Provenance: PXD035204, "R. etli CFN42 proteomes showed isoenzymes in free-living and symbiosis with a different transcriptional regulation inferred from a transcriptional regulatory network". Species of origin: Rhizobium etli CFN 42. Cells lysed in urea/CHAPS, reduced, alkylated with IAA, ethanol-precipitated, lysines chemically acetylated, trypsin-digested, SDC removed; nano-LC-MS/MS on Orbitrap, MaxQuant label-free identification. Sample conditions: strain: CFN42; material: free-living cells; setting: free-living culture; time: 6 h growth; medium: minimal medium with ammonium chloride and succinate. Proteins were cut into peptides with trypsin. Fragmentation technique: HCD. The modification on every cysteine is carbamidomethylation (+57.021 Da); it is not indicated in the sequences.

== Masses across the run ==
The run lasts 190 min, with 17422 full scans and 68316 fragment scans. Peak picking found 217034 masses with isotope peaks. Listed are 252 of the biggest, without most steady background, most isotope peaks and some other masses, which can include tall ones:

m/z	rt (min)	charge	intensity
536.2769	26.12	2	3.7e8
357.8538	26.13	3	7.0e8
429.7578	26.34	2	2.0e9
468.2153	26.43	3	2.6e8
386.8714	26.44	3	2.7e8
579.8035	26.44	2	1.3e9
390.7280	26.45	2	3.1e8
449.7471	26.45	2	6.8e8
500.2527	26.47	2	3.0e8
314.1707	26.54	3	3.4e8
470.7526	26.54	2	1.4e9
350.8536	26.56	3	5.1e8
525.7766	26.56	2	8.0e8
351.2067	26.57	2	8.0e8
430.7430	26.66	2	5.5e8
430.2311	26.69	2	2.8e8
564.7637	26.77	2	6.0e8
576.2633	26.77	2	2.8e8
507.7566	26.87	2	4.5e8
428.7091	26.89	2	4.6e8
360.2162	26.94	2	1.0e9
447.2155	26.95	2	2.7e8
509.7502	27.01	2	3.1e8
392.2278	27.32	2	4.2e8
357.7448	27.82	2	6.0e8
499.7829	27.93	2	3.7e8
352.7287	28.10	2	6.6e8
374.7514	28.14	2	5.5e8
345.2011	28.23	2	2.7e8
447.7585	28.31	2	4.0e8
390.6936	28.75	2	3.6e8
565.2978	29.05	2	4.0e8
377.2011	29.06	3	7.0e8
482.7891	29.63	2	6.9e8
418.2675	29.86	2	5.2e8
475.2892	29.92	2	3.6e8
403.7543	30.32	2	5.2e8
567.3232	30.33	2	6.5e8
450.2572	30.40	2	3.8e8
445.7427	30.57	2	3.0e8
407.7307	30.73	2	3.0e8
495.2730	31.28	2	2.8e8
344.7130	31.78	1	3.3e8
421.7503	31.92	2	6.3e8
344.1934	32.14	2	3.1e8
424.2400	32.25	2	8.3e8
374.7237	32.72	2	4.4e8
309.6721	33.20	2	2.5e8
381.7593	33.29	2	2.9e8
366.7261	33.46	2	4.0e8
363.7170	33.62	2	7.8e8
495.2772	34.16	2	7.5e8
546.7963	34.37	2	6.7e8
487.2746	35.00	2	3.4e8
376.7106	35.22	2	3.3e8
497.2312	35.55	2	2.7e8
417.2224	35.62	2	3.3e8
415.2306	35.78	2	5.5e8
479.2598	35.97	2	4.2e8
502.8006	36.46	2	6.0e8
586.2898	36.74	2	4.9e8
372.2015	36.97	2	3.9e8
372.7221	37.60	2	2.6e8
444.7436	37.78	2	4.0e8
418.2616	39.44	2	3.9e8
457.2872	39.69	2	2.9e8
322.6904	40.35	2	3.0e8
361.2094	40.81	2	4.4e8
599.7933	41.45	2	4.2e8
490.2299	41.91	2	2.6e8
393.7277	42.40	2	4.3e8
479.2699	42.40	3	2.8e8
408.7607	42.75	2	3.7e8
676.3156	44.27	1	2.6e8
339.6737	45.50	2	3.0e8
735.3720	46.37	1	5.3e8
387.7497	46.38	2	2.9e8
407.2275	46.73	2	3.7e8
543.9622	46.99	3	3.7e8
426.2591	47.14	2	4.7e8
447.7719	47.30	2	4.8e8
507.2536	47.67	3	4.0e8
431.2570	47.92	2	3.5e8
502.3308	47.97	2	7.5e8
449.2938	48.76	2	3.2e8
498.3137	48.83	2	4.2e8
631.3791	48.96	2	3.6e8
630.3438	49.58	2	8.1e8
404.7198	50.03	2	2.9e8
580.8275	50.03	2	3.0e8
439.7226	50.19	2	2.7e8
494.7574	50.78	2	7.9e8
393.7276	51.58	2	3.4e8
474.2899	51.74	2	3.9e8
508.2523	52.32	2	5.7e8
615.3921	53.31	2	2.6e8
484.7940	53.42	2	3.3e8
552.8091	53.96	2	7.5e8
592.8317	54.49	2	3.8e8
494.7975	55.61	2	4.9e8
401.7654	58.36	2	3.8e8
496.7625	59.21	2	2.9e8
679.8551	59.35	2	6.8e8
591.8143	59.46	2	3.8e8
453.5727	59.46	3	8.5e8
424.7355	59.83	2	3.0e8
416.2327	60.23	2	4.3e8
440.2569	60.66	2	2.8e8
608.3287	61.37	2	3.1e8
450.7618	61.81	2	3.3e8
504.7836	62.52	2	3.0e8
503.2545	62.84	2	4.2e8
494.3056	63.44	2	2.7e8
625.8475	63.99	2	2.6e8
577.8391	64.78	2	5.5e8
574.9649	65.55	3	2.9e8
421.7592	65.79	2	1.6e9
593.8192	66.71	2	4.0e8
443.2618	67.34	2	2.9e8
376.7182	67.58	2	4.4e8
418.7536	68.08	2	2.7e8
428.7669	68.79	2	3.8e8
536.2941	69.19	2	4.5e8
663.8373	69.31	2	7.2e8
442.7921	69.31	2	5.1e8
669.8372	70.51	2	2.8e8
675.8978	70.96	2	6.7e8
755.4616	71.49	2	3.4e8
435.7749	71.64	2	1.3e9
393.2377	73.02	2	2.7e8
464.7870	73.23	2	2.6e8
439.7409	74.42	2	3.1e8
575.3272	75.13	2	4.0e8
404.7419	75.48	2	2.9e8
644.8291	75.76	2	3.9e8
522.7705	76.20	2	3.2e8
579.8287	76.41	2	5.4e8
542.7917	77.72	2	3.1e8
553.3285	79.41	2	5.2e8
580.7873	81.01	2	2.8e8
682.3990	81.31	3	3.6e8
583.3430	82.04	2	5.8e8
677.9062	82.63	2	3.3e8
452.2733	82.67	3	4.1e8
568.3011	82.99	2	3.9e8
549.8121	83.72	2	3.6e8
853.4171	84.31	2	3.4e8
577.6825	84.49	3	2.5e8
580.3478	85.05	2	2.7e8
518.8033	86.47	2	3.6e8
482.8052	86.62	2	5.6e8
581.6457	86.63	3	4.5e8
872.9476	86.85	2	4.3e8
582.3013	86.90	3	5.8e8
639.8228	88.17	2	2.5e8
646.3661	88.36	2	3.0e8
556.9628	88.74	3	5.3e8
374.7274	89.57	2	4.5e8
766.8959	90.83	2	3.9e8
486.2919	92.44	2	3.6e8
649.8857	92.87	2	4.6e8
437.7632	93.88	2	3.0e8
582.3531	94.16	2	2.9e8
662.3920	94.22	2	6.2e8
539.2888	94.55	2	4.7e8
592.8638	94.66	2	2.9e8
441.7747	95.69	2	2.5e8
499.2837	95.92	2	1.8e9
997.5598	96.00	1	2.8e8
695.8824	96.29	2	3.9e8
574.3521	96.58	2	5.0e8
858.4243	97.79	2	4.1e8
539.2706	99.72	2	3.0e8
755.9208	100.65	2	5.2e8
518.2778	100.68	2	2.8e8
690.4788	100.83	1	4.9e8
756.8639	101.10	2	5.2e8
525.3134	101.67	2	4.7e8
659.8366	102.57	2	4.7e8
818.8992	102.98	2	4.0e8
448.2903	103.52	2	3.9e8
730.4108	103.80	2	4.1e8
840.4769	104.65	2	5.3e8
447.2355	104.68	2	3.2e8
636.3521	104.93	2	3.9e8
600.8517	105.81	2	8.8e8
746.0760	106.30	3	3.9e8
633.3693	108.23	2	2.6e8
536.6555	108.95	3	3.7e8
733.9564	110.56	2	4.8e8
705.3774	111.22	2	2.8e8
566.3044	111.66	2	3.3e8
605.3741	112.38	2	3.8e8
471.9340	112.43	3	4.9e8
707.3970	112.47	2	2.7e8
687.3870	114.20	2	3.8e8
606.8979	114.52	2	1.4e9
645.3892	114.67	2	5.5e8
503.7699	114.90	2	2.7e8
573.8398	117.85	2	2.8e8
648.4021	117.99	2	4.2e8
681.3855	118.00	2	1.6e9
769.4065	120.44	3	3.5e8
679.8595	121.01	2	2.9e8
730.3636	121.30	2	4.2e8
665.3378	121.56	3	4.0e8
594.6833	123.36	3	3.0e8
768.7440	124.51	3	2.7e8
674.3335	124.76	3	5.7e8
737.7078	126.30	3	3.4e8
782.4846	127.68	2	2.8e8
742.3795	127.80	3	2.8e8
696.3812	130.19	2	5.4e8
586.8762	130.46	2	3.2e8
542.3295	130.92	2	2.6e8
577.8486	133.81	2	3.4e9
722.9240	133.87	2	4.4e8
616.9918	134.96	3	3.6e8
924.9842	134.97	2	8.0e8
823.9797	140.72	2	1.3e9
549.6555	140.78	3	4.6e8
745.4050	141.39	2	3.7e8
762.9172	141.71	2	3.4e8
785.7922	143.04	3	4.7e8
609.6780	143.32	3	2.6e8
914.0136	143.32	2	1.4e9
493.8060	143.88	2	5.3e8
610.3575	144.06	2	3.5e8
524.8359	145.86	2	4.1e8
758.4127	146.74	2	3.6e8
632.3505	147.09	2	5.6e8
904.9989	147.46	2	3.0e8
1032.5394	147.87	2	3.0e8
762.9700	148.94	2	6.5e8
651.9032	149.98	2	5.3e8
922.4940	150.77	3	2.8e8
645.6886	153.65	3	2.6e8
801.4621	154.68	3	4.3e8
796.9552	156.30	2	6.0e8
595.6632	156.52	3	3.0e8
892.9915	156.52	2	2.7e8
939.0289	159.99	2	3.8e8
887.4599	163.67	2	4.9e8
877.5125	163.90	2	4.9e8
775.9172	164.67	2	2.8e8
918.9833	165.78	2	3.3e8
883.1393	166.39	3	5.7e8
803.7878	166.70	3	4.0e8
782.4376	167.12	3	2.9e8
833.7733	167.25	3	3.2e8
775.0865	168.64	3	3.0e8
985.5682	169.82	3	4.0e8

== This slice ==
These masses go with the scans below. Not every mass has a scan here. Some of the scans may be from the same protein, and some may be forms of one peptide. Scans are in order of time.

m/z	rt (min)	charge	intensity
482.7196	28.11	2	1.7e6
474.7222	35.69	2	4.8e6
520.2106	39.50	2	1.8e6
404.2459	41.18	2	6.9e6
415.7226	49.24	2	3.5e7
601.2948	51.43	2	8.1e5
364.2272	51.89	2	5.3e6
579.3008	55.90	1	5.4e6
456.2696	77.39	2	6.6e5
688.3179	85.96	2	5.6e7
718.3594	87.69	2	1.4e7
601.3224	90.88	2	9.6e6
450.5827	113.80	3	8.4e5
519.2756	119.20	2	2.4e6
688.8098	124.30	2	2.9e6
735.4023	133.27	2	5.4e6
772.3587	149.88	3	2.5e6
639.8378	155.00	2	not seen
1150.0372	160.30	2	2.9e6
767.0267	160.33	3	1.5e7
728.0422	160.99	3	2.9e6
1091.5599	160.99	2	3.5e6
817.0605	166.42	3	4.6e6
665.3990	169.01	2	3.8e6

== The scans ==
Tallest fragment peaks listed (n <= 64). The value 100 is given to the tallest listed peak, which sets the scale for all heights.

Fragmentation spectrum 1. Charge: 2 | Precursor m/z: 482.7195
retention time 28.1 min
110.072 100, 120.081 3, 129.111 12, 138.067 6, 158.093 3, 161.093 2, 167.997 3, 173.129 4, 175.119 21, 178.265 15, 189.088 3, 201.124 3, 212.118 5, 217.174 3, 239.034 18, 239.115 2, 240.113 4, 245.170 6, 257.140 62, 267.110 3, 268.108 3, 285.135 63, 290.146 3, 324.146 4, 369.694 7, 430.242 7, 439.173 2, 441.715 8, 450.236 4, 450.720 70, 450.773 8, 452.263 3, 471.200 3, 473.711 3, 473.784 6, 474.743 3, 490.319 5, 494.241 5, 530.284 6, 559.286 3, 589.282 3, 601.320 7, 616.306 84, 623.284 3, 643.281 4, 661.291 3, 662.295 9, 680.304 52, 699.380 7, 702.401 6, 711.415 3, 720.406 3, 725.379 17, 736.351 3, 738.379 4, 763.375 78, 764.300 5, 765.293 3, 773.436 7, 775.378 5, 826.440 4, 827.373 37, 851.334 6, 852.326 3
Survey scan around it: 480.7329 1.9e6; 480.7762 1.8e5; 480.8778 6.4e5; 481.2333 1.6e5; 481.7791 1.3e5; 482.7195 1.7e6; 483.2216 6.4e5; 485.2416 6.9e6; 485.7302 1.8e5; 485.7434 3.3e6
Putative IDs: {"HFGETAM(ox)R": "99%"}
Protein: Phenylalanine-4-hydroxylase (phhA, Q2K9E9)
Fragment annotation: 175.119 -> y1; 494.241 -> y4; 623.284 -> y5; 680.304 -> y6; 827.373 -> y7; 285.135 -> b2; 471.200 -> b4; 643.281 -> b6; 158.093 -> y1-NH3; 430.242 -> y4-CH4SO; 559.286 -> y5-CH4SO; 616.306 -> y6-CH4SO; 662.295 -> y6-H2O; 763.375 -> y7-CH4SO; 324.146 -> b3-H2O; 257.140 -> a2; 450.720 -> parent-CH4SO^2; 473.711 -> parent-H2O^2; 110.072 -> Imm-H; 120.081 -> Imm-F

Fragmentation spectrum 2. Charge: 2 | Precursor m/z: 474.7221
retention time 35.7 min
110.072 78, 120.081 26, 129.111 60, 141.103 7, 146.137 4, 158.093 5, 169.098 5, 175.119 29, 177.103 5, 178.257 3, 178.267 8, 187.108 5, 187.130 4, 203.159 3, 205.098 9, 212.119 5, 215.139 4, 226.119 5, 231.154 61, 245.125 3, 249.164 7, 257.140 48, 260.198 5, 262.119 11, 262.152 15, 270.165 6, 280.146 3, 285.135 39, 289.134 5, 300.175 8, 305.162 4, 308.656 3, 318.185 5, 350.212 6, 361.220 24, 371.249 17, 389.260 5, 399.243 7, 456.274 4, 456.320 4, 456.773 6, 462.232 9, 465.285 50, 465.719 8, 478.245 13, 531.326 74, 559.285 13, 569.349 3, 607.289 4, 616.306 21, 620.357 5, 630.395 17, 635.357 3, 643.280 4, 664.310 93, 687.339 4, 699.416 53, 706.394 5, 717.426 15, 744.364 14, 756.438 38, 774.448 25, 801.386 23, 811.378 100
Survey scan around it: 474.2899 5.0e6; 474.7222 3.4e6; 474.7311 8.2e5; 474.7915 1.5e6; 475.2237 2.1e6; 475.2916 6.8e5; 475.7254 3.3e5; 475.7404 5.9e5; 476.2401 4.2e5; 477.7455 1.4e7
Relative to scan 1, the neutral mass is about 15.99 Da lighter. Recurring here: that scan's b2, b6 and y1. Moved by the same mass: scan 1's y4 to 478.245, y5 to 607.289, y6 to 664.310, y7 to 811.378.
Putative IDs: {"HFGETAMR": "99%"}
Protein: Phenylalanine-4-hydroxylase (phhA, Q2K9E9)
Fragment annotation: 175.119 -> y1; 478.245 -> y4; 607.289 -> y5; 664.310 -> y6; 811.378 -> y7; 285.135 -> b2; 643.280 -> b6; 158.093 -> y1-NH3; 289.134 -> y2-NH3; 257.140 -> a2; 465.719 -> parent-H2O^2; 110.072 -> Imm-H; 120.081 -> Imm-F

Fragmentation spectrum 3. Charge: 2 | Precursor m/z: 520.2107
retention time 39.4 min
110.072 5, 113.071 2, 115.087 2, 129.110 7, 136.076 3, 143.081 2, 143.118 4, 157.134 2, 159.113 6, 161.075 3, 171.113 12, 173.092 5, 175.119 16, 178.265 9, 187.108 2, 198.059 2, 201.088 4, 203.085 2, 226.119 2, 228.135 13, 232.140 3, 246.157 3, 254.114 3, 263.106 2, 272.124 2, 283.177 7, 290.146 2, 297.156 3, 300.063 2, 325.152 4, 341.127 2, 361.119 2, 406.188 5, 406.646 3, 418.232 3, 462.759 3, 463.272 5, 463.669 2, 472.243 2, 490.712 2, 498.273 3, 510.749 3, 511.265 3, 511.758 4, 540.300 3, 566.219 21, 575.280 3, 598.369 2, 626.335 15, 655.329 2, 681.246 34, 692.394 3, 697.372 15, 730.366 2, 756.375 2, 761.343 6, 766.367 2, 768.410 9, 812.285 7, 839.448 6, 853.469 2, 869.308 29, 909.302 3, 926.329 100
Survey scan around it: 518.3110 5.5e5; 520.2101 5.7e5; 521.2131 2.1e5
Putative IDs: {"IGGMDCCAR": "99%"}
Protein: Xylose isomerase (xylA, Q2K433)
Fragment annotation: 175.119 -> y1; 246.157 -> y2; 406.188 -> y3; 566.219 -> y4; 681.246 -> y5; 341.127 -> y5^2; 812.285 -> y6; 406.646 -> y6^2; 869.308 -> y7; 926.329 -> y8; 463.669 -> y8^2; 171.113 -> b2; 228.135 -> b3; 909.302 -> y8-NH3; 143.118 -> a2; 361.119 -> GGMD internal

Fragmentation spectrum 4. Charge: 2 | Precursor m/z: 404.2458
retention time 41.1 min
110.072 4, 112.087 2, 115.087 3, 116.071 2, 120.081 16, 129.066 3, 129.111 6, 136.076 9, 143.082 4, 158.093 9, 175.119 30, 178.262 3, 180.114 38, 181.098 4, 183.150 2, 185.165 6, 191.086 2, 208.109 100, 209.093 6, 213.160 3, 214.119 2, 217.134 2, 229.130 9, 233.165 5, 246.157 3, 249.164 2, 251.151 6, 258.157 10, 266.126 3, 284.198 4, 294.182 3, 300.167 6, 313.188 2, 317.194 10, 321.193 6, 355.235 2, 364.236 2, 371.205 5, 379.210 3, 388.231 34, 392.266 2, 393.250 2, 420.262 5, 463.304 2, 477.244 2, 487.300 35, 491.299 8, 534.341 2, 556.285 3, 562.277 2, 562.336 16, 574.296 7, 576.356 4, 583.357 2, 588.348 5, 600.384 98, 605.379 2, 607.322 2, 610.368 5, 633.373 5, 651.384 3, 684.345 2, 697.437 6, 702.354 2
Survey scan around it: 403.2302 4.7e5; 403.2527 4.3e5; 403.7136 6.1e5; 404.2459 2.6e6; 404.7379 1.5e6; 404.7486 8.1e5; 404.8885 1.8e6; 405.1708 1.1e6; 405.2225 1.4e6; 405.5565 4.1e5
Putative IDs: unidentified

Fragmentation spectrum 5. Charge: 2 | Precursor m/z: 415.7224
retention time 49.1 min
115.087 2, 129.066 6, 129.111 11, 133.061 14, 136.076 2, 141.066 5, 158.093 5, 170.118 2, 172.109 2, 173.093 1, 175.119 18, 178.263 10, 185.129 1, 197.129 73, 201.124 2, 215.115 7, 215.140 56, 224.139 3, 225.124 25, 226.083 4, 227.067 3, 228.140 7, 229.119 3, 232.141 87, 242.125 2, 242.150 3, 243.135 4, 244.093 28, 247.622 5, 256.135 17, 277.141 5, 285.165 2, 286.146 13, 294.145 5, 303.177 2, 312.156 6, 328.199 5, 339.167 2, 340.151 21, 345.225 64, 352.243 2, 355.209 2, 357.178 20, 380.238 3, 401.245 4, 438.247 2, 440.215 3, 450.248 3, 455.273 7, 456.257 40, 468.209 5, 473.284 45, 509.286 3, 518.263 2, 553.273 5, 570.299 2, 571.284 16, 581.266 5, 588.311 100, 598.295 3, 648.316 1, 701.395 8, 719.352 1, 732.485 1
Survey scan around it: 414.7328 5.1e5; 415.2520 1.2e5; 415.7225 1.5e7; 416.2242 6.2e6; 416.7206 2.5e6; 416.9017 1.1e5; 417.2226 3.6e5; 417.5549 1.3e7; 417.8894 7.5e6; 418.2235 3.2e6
Putative IDs: {"ELDQLGR": "65%", "ELDQIGR": "35%"}
Leucine and isoleucine cannot be told apart here.
Protein: Xylose isomerase (xylA, Q2K433)
Fragment annotation (first sequence): 175.119 -> y1; 232.141 -> y2; 345.225 -> y3; 473.284 -> y4; 588.311 -> y5; 701.395 -> y6; 243.135 -> b2; 158.093 -> y1-NH3; 215.115 -> y2-NH3; 328.199 -> y3-NH3; 455.273 -> y4-H2O; 456.257 -> y4-NH3; 570.299 -> y5-H2O; 571.284 -> y5-NH3; 286.146 -> y5-NH3^2; 225.124 -> b2-H2O; 340.151 -> b3-H2O; 468.209 -> b4-H2O; 215.140 -> a2; 201.124 -> LD-CO internal; 229.119 -> LD internal; 242.150 -> QL internal; 244.093 -> DQ internal; 357.178 -> LDQ internal

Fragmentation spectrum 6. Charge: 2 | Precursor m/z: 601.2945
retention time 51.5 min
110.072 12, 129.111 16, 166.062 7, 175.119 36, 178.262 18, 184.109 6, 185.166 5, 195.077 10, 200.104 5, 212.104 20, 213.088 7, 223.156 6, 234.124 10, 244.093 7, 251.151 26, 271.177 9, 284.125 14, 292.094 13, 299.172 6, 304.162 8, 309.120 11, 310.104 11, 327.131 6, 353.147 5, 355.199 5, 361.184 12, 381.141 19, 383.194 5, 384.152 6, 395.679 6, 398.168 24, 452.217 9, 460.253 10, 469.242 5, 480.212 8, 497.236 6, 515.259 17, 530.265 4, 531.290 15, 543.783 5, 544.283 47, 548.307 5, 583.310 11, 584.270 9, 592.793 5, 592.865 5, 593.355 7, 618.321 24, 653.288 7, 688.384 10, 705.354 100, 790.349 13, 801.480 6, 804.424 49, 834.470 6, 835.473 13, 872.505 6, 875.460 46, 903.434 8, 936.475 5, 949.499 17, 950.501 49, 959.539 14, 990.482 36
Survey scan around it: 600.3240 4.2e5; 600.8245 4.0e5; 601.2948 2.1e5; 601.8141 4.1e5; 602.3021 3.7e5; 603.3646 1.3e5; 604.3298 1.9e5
Putative IDs: {"NPDAVSSAVADR": "99%"}
Protein: Transaldolase (tal, Q2K414)
Fragment annotation: 175.119 -> y1; 361.184 -> y3; 460.253 -> y4; 531.290 -> y5; 618.321 -> y6; 705.354 -> y7; 804.424 -> y8; 875.460 -> y9; 990.482 -> y10; 212.104 -> b2; 327.131 -> b3; 398.168 -> b4; 497.236 -> b5; 584.270 -> b6; 195.077 -> b2-NH3; 309.120 -> b3-H2O; 310.104 -> b3-NH3; 381.141 -> b4-NH3; 480.212 -> b5-NH3; 653.288 -> b7-H2O; 184.109 -> a2; 469.242 -> a5; 213.088 -> PD internal; 284.125 -> PDA internal; 383.194 -> PDAV internal

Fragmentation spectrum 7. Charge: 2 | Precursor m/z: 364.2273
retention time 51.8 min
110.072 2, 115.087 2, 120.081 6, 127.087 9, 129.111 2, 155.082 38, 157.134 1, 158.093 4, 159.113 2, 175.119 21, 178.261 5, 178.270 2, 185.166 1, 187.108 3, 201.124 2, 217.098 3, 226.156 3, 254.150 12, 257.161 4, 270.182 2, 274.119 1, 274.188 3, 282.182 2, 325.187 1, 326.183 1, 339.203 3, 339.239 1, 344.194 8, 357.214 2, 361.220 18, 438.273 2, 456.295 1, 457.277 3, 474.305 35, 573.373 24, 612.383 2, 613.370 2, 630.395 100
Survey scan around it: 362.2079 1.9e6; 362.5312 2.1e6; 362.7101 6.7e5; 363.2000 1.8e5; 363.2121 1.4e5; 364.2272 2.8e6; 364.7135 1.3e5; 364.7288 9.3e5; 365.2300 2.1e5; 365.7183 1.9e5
Putative IDs: {"PGVISVR": "99%"}
Protein: Transaldolase (tal, Q2K414)
Fragment annotation: 175.119 -> y1; 274.188 -> y2; 361.220 -> y3; 474.305 -> y4; 573.373 -> y5; 630.395 -> y6; 155.082 -> b2; 254.150 -> b3; 158.093 -> y1-NH3; 257.161 -> y2-NH3; 344.194 -> y3-NH3; 456.295 -> y4-H2O; 457.277 -> y4-NH3; 612.383 -> y6-H2O; 613.370 -> y6-NH3; 127.087 -> a2; 226.156 -> a3; 159.113 -> SV-CO internal; 187.108 -> SV internal; 201.124 -> IS internal; 270.182 -> GVI internal; 357.214 -> GVIS internal

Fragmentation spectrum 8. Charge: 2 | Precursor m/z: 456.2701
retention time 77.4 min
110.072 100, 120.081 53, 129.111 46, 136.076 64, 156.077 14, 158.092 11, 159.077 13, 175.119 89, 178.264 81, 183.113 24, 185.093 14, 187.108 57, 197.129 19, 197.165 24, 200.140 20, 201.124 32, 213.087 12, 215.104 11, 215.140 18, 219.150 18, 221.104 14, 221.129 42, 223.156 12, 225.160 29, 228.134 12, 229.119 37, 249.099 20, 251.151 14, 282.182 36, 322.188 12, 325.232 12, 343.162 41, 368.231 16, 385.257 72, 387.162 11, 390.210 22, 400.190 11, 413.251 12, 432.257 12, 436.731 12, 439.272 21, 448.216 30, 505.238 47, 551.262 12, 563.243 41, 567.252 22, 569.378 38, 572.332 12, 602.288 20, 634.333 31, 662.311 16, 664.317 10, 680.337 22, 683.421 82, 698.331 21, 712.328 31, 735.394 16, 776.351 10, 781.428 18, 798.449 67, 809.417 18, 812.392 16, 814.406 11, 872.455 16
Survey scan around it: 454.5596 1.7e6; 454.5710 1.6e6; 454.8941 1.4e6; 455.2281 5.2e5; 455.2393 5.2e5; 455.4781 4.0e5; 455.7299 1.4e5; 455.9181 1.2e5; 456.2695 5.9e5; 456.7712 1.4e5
Putative IDs: {"LDNLAPIR": "85%", "something else": "15%"}
Protein: Probable oxidoreductase protein (RHE_PC00092, Q2K1D7)
Fragment annotation: 175.119 -> y1; 385.257 -> y3; 569.378 -> y5; 683.421 -> y6; 798.449 -> y7; 229.119 -> b2; 343.162 -> b3; 158.092 -> y1-NH3; 368.231 -> y3-NH3; 439.272 -> y4-NH3; 781.428 -> y7-NH3; 201.124 -> a2; 282.182 -> LAP internal

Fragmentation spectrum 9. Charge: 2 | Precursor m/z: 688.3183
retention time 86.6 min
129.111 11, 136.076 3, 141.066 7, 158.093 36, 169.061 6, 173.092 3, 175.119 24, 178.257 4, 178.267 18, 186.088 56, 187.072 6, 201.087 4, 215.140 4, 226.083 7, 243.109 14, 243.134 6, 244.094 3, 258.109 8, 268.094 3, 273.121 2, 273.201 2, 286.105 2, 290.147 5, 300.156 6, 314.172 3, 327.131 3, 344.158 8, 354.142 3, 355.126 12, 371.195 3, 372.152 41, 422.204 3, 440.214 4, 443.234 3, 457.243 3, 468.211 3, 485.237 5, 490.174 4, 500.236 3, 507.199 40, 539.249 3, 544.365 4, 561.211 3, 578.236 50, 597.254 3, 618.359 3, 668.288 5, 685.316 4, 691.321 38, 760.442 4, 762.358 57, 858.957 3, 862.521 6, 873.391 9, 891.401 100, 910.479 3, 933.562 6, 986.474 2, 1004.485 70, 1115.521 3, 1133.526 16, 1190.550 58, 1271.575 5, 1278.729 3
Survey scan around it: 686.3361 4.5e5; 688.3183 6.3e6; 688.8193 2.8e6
Putative IDs: {"NAGEIEALAGCDR": "99%"}
Protein: Transaldolase (tal, Q2K414)
Fragment annotation: 175.119 -> y1; 290.147 -> y2; 507.199 -> y4; 578.236 -> y5; 691.321 -> y6; 762.358 -> y7; 891.401 -> y8; 1004.485 -> y9; 1133.526 -> y10; 1190.550 -> y11; 186.088 -> b2; 243.109 -> b3; 372.152 -> b4; 485.237 -> b5; 685.316 -> b7; 273.121 -> y2-NH3; 490.174 -> y4-NH3; 561.211 -> y5-NH3; 873.391 -> y8-H2O; 986.474 -> y9-H2O; 1115.521 -> y10-H2O; 169.061 -> b2-NH3; 226.083 -> b3-NH3; 354.142 -> b4-H2O; 355.126 -> b4-NH3; 468.211 -> b5-NH3; 597.254 -> b6-NH3; 668.288 -> b7-NH3; 158.093 -> a2; 344.158 -> a4; 457.243 -> a5; 173.092 -> EA-CO internal; 187.072 -> GE internal; 201.087 -> EA internal; 215.140 -> EI-CO internal; 243.134 -> EI internal; 258.109 -> AGE internal; 300.156 -> GEI internal; 314.172 -> IEA internal; 371.195 -> AGEI internal

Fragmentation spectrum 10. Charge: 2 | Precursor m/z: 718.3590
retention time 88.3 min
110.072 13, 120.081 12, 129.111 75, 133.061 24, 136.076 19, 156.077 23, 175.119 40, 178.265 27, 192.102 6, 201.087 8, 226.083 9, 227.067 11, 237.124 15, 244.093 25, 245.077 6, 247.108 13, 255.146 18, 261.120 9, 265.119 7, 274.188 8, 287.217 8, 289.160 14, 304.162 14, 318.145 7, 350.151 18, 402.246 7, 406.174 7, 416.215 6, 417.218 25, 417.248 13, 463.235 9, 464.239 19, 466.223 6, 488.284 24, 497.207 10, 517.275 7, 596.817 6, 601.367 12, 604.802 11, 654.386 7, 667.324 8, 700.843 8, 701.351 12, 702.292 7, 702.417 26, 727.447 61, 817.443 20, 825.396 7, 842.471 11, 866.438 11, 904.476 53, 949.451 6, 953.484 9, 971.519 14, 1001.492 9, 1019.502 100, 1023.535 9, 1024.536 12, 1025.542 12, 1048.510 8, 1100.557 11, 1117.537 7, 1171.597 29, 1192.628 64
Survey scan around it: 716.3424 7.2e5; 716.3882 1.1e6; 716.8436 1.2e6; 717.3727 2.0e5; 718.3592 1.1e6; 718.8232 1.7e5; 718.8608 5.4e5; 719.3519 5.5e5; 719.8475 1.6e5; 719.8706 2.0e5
Putative IDs: {"YTAEEDPGVISVR": "99%"}
Protein: Transaldolase (tal, Q2K414)
Fragment annotation: 175.119 -> y1; 274.188 -> y2; 727.447 -> y7; 842.471 -> y8; 971.519 -> y9; 1100.557 -> y10; 1171.597 -> y11; 265.119 -> b2; 247.108 -> b2-H2O; 318.145 -> b3-H2O; 237.124 -> a2; 136.076 -> Imm-Y

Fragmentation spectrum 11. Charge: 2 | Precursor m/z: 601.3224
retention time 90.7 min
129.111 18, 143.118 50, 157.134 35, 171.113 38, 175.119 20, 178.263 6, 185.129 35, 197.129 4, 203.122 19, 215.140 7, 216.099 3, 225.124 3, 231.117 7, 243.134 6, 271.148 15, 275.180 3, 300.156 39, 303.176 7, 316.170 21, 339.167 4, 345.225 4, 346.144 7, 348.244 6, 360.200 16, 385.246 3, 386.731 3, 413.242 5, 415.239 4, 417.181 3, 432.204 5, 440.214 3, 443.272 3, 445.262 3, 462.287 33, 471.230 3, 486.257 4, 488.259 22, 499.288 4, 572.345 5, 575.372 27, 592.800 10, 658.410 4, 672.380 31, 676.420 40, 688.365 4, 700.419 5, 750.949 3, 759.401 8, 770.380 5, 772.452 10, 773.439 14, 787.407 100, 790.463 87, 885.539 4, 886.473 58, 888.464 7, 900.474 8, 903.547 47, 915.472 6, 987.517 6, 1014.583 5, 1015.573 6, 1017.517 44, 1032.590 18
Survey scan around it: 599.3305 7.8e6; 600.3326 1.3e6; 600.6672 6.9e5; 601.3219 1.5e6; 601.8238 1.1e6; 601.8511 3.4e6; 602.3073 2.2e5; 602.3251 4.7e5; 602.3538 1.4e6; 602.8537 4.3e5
Putative IDs: {"ALMVDAIQGQR": "99%"}
Protein: Chemotaxis protein CheA (cheA, Q2KCI1)
Fragment annotation: 175.119 -> y1; 303.176 -> y2; 360.200 -> y3; 488.259 -> y4; 672.380 -> y6; 787.407 -> y7; 886.473 -> y8; 1017.517 -> y9; 185.129 -> b2; 316.170 -> b3; 415.239 -> b4; 471.230 -> y4-NH3; 770.380 -> y7-NH3; 157.134 -> a2; 300.156 -> DAI internal; 346.144 -> MVD internal; 417.181 -> MVDA internal

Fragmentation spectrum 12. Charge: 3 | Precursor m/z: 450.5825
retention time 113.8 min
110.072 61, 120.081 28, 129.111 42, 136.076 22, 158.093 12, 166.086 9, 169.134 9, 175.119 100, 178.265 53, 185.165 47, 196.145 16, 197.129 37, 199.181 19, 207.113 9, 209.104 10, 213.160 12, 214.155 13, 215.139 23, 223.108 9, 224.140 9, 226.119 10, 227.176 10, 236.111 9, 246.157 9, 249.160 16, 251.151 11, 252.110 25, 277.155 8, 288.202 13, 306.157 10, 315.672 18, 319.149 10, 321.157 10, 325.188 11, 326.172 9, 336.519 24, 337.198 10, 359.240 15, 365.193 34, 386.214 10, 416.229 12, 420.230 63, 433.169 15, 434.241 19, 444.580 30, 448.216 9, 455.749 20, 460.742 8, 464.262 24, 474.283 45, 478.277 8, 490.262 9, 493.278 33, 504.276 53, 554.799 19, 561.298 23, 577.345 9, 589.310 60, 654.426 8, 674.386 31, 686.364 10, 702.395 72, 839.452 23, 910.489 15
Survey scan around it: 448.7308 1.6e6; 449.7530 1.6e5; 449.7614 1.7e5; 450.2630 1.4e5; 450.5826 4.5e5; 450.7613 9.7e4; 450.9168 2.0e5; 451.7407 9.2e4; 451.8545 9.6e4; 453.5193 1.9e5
Putative IDs: {"QLTPAHLDWLR": "99%"}
Protein: Calcineurin-like phosphoesterase domain-containing protein (NXC12_CH03257, A0AAN1BHM5)
Fragment annotation: 175.119 -> y1; 288.202 -> y2; 474.283 -> y3; 589.310 -> y4; 702.395 -> y5; 839.452 -> y6; 420.230 -> y6^2; 910.489 -> y7; 455.749 -> y7^2; 504.276 -> y8^2; 336.519 -> y8^3; 554.799 -> y9^2; 158.093 -> y1-NH3; 224.140 -> b2-H2O; 325.188 -> b3-H2O; 326.172 -> b3-NH3; 493.278 -> b5-H2O; 315.672 -> b6-H2O^2; 214.155 -> a2; 444.580 -> parent-H2O^3; 197.129 -> LT-H2O internal; 209.104 -> AH internal; 215.139 -> LT internal; 251.151 -> HL internal; 306.157 -> PAH internal; 110.072 -> Imm-H

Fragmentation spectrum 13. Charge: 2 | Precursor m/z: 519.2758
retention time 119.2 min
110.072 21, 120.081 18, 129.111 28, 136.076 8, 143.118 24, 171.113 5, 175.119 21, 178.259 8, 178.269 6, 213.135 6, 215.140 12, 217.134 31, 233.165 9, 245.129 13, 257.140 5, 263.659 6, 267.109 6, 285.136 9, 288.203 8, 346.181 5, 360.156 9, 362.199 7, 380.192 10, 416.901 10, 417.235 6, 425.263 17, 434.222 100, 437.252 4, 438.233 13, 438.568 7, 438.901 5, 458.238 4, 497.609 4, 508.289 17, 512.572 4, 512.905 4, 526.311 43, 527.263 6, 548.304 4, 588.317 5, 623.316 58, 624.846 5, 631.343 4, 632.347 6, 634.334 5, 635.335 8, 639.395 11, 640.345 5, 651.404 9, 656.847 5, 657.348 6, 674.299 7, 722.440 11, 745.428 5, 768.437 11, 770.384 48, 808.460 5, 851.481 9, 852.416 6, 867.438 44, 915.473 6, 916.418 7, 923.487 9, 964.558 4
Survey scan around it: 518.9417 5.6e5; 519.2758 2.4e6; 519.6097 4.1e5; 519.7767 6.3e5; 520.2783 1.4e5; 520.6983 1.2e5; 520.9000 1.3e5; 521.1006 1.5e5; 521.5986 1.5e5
Putative IDs: {"GLPFDAVYR": "99%"}
Protein: Calcineurin-like phosphoesterase domain-containing protein (NXC12_CH03257, A0AAN1BHM5)
Fragment annotation: 175.119 -> y1; 437.252 -> y3; 508.289 -> y4; 623.316 -> y5; 770.384 -> y6; 867.438 -> y7; 434.222 -> y7^2; 171.113 -> b2; 143.118 -> a2; 217.134 -> PF-CO internal; 245.129 -> PF internal; 360.156 -> PFD internal; 120.081 -> Imm-F; 136.076 -> Imm-Y
Likely co-fragmented peptide: LEHFIM(ox)ELTHLR (3+), giving 288.203 -> y2; 380.192 -> b3; 425.263 -> y3; 526.311 -> y4; 527.263 -> b4; 639.395 -> y5; 640.345 -> b5; 768.437 -> y6; 915.473 -> y7

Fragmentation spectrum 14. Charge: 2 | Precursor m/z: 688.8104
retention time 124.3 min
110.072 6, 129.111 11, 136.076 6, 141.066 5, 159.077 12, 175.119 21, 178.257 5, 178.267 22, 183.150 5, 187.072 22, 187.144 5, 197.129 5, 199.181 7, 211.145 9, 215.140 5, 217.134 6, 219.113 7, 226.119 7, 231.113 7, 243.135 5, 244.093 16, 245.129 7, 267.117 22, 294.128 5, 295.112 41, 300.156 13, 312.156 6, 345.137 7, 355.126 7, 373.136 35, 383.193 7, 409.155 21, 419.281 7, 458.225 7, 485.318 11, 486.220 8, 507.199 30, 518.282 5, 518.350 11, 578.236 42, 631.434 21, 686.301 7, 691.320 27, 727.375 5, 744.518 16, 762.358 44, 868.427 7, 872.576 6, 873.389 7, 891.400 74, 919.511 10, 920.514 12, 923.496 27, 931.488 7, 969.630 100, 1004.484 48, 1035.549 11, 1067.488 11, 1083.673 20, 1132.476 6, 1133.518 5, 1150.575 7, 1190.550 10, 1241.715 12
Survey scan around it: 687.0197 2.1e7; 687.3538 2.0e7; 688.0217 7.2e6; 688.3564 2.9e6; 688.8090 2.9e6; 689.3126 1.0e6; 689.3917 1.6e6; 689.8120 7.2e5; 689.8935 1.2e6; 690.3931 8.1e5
Compared with scan 9, the neutral mass is about 0.98 Da heavier. Shared peaks include scan 9's y4, y5, y6, y7, y8, y9, y10 and y11. Shifted by that mass: scan 9's b2 to 187.072, b3 to 244.093, b4 to 373.136, b5 to 486.220, b7 to 686.301.
Putative IDs: {"N(deam)AGEIEALAGCDR": "99%"}
Protein: Transaldolase (tal, Q2K414)
Fragment annotation: 175.119 -> y1; 507.199 -> y4; 578.236 -> y5; 691.320 -> y6; 762.358 -> y7; 891.400 -> y8; 1004.484 -> y9; 1133.518 -> y10; 1190.550 -> y11; 187.072 -> b2; 244.093 -> b3; 373.136 -> b4; 486.220 -> b5; 686.301 -> b7; 873.389 -> y8-H2O; 355.126 -> b4-H2O; 159.077 -> a2; 458.225 -> a5; 215.140 -> EI-CO internal; 243.135 -> EI internal; 300.156 -> GEI internal

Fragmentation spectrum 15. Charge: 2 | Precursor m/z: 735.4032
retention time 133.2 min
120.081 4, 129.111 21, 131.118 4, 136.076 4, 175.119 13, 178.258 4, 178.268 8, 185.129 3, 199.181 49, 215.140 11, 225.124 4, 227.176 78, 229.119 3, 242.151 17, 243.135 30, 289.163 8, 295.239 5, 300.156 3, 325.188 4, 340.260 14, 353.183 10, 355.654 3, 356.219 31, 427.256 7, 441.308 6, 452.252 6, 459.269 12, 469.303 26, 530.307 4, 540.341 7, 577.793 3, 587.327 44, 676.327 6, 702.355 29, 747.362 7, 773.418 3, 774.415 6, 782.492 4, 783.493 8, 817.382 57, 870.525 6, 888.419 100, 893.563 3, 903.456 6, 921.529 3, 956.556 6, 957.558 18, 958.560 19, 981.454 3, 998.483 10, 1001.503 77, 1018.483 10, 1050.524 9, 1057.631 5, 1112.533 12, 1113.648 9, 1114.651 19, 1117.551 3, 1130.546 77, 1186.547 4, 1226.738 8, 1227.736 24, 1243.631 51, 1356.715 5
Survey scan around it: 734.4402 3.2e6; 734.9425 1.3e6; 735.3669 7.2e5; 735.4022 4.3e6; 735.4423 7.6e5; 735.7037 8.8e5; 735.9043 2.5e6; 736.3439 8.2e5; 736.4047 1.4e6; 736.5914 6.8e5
Putative IDs: {"ILIELADDGAGINR": "99%"}
Protein: Chemotaxis protein CheA (cheA, Q2KCI1)
Fragment annotation: 175.119 -> y1; 289.163 -> y2; 459.269 -> y4; 530.307 -> y5; 587.327 -> y6; 702.355 -> y7; 817.382 -> y8; 888.419 -> y9; 1001.503 -> y10; 1130.546 -> y11; 1243.631 -> y12; 1356.715 -> y13; 227.176 -> b2; 340.260 -> b3; 469.303 -> b4; 1112.533 -> y11-H2O; 199.181 -> a2; 441.308 -> a4; 185.129 -> LA internal; 215.140 -> IE-CO internal; 225.124 -> IE-H2O internal; 242.151 -> AGI internal; 243.135 -> IE internal; 300.156 -> LAD internal; 356.219 -> LIE internal; 427.256 -> IELA internal

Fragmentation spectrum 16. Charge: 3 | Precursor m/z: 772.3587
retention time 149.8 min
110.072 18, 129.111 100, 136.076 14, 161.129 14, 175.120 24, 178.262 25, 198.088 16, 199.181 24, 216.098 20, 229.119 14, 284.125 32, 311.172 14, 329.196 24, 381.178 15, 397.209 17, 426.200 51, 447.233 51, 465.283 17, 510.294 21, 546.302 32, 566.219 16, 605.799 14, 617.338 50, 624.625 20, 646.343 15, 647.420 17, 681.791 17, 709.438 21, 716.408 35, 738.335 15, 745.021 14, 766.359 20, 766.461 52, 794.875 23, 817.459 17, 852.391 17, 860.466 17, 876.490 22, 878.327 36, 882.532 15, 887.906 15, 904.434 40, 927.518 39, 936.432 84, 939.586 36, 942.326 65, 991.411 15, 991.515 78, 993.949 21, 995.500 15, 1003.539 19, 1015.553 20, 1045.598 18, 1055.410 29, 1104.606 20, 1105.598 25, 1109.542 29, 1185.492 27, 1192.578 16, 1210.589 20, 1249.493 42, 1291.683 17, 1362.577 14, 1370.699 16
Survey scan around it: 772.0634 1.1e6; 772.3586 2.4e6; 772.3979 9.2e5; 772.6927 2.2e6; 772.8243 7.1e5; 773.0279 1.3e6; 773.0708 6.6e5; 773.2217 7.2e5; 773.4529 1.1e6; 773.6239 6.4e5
Putative IDs: {"QSLDPADLLIGHIGGM(ox)DCCAR": "99%"}
Protein: Xylose isomerase (xylA, Q2K433)
Fragment annotation: 175.120 -> y1; 566.219 -> y4; 942.326 -> y8; 1055.410 -> y9; 1249.493 -> y11; 1362.577 -> y12; 681.791 -> y12^2; 738.335 -> y13^2; 794.875 -> y14^2; 852.391 -> y15^2; 887.906 -> y16^2; 936.432 -> y17^2; 993.949 -> y18^2; 216.098 -> b2; 878.327 -> y8-CH4SO; 991.411 -> y9-CH4SO; 1185.492 -> y11-CH4SO; 904.434 -> y17-CH4SO^2; 198.088 -> b2-H2O; 311.172 -> b3-H2O; 426.200 -> b4-H2O; 1105.598 -> b11-H2O; 766.359 -> parent-H2O^3; 284.125 -> DPA internal; 397.209 -> LDPA internal; 510.294 -> PADLL internal; 110.072 -> Imm-H

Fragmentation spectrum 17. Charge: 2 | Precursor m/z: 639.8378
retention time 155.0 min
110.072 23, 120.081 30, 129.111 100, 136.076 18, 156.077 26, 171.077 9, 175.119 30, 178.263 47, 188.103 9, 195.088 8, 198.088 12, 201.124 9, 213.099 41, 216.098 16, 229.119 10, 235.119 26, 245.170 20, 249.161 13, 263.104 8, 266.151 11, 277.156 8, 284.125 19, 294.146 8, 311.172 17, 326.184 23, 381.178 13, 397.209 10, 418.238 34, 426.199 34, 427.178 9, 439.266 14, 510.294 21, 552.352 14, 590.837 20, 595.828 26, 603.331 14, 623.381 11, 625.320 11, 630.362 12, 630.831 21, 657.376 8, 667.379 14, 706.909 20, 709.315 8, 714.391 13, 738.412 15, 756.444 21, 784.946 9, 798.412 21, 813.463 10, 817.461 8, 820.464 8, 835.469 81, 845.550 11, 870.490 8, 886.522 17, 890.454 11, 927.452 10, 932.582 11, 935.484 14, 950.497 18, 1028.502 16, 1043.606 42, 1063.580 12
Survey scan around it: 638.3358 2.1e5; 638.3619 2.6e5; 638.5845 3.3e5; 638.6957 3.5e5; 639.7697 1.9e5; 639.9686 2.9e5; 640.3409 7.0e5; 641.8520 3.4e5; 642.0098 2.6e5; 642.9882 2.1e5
Relative to scan 16, this peptide measures about 1036.39 Da lighter. The peaks in common include scan 16's b2. Moved by the same mass, divided by the ion's charge: that scan's y11 to 213.099 (y2 here), y12 to 326.184 (y3 here), y17^2 to 418.238 (y8^2 here).
Putative IDs: {"QSLDPADLLIGH": "99%"}
Protein: Xylose isomerase (xylA, Q2K433)
Fragment annotation: 156.077 -> y1; 213.099 -> y2; 326.184 -> y3; 439.266 -> y4; 552.352 -> y5; 667.379 -> y6; 738.412 -> y7; 835.469 -> y8; 418.238 -> y8^2; 950.497 -> y9; 1063.580 -> y10; 216.098 -> b2; 195.088 -> y2-H2O; 817.461 -> y8-H2O; 198.088 -> b2-H2O; 311.172 -> b3-H2O; 426.199 -> b4-H2O; 709.315 -> b7-H2O; 935.484 -> b9-H2O; 188.103 -> a2; 630.831 -> parent-H2O^2; 284.125 -> DPA internal; 397.209 -> LDPA internal; 510.294 -> PADLL internal; 623.381 -> PADLLI internal; 110.072 -> Imm-H

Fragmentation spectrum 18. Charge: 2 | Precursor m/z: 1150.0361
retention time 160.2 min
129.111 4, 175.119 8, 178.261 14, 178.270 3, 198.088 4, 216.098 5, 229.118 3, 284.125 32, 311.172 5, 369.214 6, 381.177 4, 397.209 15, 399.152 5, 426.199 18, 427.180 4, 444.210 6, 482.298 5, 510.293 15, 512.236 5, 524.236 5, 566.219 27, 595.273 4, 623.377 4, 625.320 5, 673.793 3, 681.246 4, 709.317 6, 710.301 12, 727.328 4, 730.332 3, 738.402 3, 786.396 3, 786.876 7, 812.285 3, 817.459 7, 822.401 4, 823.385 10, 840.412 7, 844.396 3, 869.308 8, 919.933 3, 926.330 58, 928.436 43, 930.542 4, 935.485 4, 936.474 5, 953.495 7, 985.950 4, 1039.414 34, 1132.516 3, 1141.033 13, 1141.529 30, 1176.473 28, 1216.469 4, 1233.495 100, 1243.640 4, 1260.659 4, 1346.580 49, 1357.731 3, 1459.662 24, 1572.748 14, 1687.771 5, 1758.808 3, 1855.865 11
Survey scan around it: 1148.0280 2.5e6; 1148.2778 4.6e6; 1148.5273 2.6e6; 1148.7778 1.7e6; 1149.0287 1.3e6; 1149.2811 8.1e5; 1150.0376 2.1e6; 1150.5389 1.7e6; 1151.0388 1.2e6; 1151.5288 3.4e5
Relative to scan 16, this peptide measures about 16.00 Da lighter. Recurring here: that scan's b2, y1 and y4. Shifted by that mass, divided by the ion's charge: scan 16's y8 to 926.330, y9 to 1039.414, y11 to 1233.495, y12 to 1346.580, y12^2 to 673.793.
Putative IDs: {"QSLDPADLLIGHIGGMDCCAR": "99%"}
Protein: Xylose isomerase (xylA, Q2K433)
Fragment annotation: 175.119 -> y1; 566.219 -> y4; 681.246 -> y5; 812.285 -> y6; 869.308 -> y7; 926.330 -> y8; 1039.414 -> y9; 1176.473 -> y10; 1233.495 -> y11; 1346.580 -> y12; 673.793 -> y12^2; 1459.662 -> y13; 730.332 -> y13^2; 1572.748 -> y14; 786.876 -> y14^2; 1687.771 -> y15; 844.396 -> y15^2; 1758.808 -> y16; 1855.865 -> y17; 928.436 -> y17^2; 985.950 -> y18^2; 216.098 -> b2; 444.210 -> b4; 727.328 -> b7; 840.412 -> b8; 953.495 -> b9; 1260.659 -> b12; 1216.469 -> y11-NH3; 198.088 -> b2-H2O; 311.172 -> b3-H2O; 426.199 -> b4-H2O; 427.180 -> b4-NH3; 524.236 -> b5-NH3; 595.273 -> b6-NH3; 709.317 -> b7-H2O; 710.301 -> b7-NH3; 822.401 -> b8-H2O; 823.385 -> b8-NH3; 935.485 -> b9-H2O; 936.474 -> b9-NH3; 1243.640 -> b12-NH3; 1141.033 -> parent-H2O^2; 1141.529 -> parent-NH3^2; 229.118 -> LD internal; 284.125 -> DPA internal; 397.209 -> LDPA internal; 399.152 -> DPAD internal; 510.293 -> PADLL internal; 623.377 -> PADLLI internal

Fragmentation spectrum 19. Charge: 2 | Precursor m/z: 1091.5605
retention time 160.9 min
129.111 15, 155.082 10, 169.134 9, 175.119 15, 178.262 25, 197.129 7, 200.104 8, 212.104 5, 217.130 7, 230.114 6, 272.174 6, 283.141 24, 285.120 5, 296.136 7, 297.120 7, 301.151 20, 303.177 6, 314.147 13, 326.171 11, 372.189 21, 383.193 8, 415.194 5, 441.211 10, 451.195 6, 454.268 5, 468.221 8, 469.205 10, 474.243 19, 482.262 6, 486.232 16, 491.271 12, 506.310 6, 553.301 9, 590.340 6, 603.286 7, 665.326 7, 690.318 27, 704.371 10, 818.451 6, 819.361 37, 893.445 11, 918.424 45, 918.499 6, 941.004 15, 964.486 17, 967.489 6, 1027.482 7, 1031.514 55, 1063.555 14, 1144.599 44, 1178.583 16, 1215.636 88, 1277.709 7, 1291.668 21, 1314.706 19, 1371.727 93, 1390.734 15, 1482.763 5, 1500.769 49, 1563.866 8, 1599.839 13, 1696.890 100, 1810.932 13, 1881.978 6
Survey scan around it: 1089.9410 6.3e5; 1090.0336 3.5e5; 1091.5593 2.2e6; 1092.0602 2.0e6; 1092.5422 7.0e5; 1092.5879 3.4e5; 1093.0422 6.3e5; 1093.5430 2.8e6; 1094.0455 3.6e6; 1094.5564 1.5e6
Putative IDs: {"ATQANPVEGVALLVESEGGGQR": "99%"}
Protein: Chemotaxis protein CheA (cheA, Q2KCI1)
Fragment annotation: 175.119 -> y1; 303.177 -> y2; 474.243 -> y5; 603.286 -> y6; 690.318 -> y7; 819.361 -> y8; 918.424 -> y9; 1031.514 -> y10; 1144.599 -> y11; 1215.636 -> y12; 1314.706 -> y13; 1371.727 -> y14; 1500.769 -> y15; 1599.839 -> y16; 1696.890 -> y17; 1810.932 -> y18; 1881.978 -> y19; 301.151 -> b3; 372.189 -> b4; 486.232 -> b5; 967.489 -> b10; 1482.763 -> y15-H2O; 155.082 -> b2-H2O; 283.141 -> b3-H2O; 468.221 -> b5-H2O; 469.205 -> b5-NH3; 665.326 -> b7-NH3; 169.134 -> PV-CO internal; 197.129 -> PV internal; 200.104 -> QA internal; 212.104 -> NP internal; 230.114 -> TQ internal; 314.147 -> QAN internal; 326.171 -> PVE internal; 383.193 -> PVEG internal; 415.194 -> TQAN internal; 482.262 -> PVEGV internal; 553.301 -> PVEGVA internal

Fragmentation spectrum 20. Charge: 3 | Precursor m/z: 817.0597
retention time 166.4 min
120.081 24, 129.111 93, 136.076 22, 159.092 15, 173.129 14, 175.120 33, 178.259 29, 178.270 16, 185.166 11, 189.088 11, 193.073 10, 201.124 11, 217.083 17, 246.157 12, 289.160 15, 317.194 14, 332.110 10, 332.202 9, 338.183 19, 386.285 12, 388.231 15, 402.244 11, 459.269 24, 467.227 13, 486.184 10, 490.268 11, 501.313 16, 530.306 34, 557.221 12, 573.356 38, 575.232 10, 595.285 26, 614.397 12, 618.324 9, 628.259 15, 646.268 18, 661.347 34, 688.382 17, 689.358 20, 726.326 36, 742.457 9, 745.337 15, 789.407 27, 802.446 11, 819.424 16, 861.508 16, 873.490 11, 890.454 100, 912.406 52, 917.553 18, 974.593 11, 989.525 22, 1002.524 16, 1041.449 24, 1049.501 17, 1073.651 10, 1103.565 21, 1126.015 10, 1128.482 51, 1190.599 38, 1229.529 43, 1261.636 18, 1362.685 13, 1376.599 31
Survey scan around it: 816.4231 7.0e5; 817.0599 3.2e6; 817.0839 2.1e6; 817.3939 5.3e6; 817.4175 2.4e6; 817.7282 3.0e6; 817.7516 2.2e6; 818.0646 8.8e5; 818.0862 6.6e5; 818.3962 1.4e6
Putative IDs: {"SEDATAAVAAAETASNVTQMAAAAAR": "55%", "SEDTAAAVAAAETASNVTQMAAAAAR": "35%"}
The evidence is split between these peptides.
Fragment annotation (first sequence): 175.120 -> y1; 246.157 -> y2; 317.194 -> y3; 388.231 -> y4; 459.269 -> y5; 530.306 -> y6; 661.347 -> y7; 789.407 -> y8; 890.454 -> y9; 989.525 -> y10; 1103.565 -> y11; 1190.599 -> y12; 1261.636 -> y13; 1362.685 -> y14; 217.083 -> b2; 332.110 -> b3; 575.232 -> b6; 646.268 -> b7; 745.337 -> b8; 486.184 -> b5-H2O; 557.221 -> b6-H2O; 628.259 -> b7-H2O; 189.088 -> a2

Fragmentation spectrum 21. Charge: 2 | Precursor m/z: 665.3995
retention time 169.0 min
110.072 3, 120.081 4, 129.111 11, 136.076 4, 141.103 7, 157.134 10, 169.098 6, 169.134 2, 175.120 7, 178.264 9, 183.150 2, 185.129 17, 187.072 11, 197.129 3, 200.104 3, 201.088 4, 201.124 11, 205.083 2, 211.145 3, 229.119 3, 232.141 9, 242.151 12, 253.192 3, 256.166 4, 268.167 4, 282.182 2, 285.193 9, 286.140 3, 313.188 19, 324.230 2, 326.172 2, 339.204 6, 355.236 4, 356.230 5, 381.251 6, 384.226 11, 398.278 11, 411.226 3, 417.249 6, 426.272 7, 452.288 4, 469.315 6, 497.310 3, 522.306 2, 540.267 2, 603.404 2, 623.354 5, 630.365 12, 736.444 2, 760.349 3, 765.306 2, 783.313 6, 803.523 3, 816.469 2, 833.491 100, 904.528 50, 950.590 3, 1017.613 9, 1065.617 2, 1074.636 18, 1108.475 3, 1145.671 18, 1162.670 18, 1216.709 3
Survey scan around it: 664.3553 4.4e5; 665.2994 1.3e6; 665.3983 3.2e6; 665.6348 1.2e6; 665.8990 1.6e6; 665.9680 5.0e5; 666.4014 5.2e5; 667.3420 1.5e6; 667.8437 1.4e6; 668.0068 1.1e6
Putative IDs: {"LAAGLAPLTSLFR": "99%"}
Protein: Hypothetical conserved protein (RHE_CH00801, Q2KC24)
Fragment annotation: 175.120 -> y1; 522.306 -> y4; 623.354 -> y5; 736.444 -> y6; 833.491 -> y7; 417.249 -> y7^2; 904.528 -> y8; 1017.613 -> y9; 1074.636 -> y10; 1145.671 -> y11; 1216.709 -> y12; 185.129 -> b2; 256.166 -> b3; 313.188 -> b4; 426.272 -> b5; 497.310 -> b6; 816.469 -> y7-NH3; 157.134 -> a2; 285.193 -> a4; 398.278 -> a5; 469.315 -> a6; 141.103 -> AP-CO internal; 169.098 -> AP internal; 183.150 -> PL-CO internal; 200.104 -> AAG internal; 201.124 -> SL internal; 211.145 -> PL internal; 242.151 -> AGL internal; 282.182 -> LAP internal; 339.204 -> GLAP internal; 120.081 -> Imm-F

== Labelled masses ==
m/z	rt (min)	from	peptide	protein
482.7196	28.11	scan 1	HFGETAM(ox)R	phhA
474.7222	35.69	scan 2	HFGETAMR	phhA
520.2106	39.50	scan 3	IGGMDCCAR	xylA
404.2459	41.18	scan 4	not assigned	-
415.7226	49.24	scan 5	ELDQLGR (I or L uncertain)	xylA
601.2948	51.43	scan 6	NPDAVSSAVADR	tal
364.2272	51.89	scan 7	PGVISVR	tal
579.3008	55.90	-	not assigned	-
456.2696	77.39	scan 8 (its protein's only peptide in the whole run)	LDNLAPIR	Probable oxidoreductase protein (Q2K1D7) (rests on one peptide)
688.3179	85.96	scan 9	NAGEIEALAGCDR	tal
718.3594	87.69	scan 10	YTAEEDPGVISVR	tal
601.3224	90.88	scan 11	ALMVDAIQGQR	cheA
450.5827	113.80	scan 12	QLTPAHLDWLR	Calcineurin-like phosphoesterase domain-containing protein (A0AAN1BHM5)
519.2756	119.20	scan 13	GLPFDAVYR	Calcineurin-like phosphoesterase domain-containing protein (A0AAN1BHM5)
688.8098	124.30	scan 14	N(deam)AGEIEALAGCDR	tal
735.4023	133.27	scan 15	ILIELADDGAGINR	cheA
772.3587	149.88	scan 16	QSLDPADLLIGHIGGM(ox)DCCAR	xylA
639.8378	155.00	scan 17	QSLDPADLLIGH	xylA
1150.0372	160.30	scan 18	QSLDPADLLIGHIGGMDCCAR	xylA
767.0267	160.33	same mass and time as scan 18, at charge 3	QSLDPADLLIGHIGGMDCCAR	xylA
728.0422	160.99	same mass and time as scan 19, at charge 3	ATQANPVEGVALLVESEGGGQR	cheA
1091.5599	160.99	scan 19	ATQANPVEGVALLVESEGGGQR	cheA
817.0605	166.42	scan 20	SEDATAAVAAAETASNVTQMAAAAAR (uncertain)	-
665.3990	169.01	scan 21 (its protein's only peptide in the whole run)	LAAGLAPLTSLFR	Hypothetical conserved protein (Q2KC24) (rests on one peptide)

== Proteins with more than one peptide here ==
- Scans 3, 5, 16, 17 and 18: 4 peptides of Xylose isomerase (xylA, Q2K433). These scans cover residues 204-210 and 344-364 of its 436 residues.
- Scans 6, 7, 9, 10 and 14: 4 peptides of Transaldolase (tal, Q2K414). These scans cover residues 65-76, 194-206 and 228-240 of its 321 residues.
- Scans 11, 15 and 19: 3 peptides of Chemotaxis protein CheA (cheA, Q2KCI1). These scans cover residues 513-526 and 672-704 of its 760 residues.
- Scans 12 and 13: 2 peptides of Calcineurin-like phosphoesterase domain-containing protein (NXC12_CH03257, A0AAN1BHM5). These scans cover residues 85-104 of its 246 residues.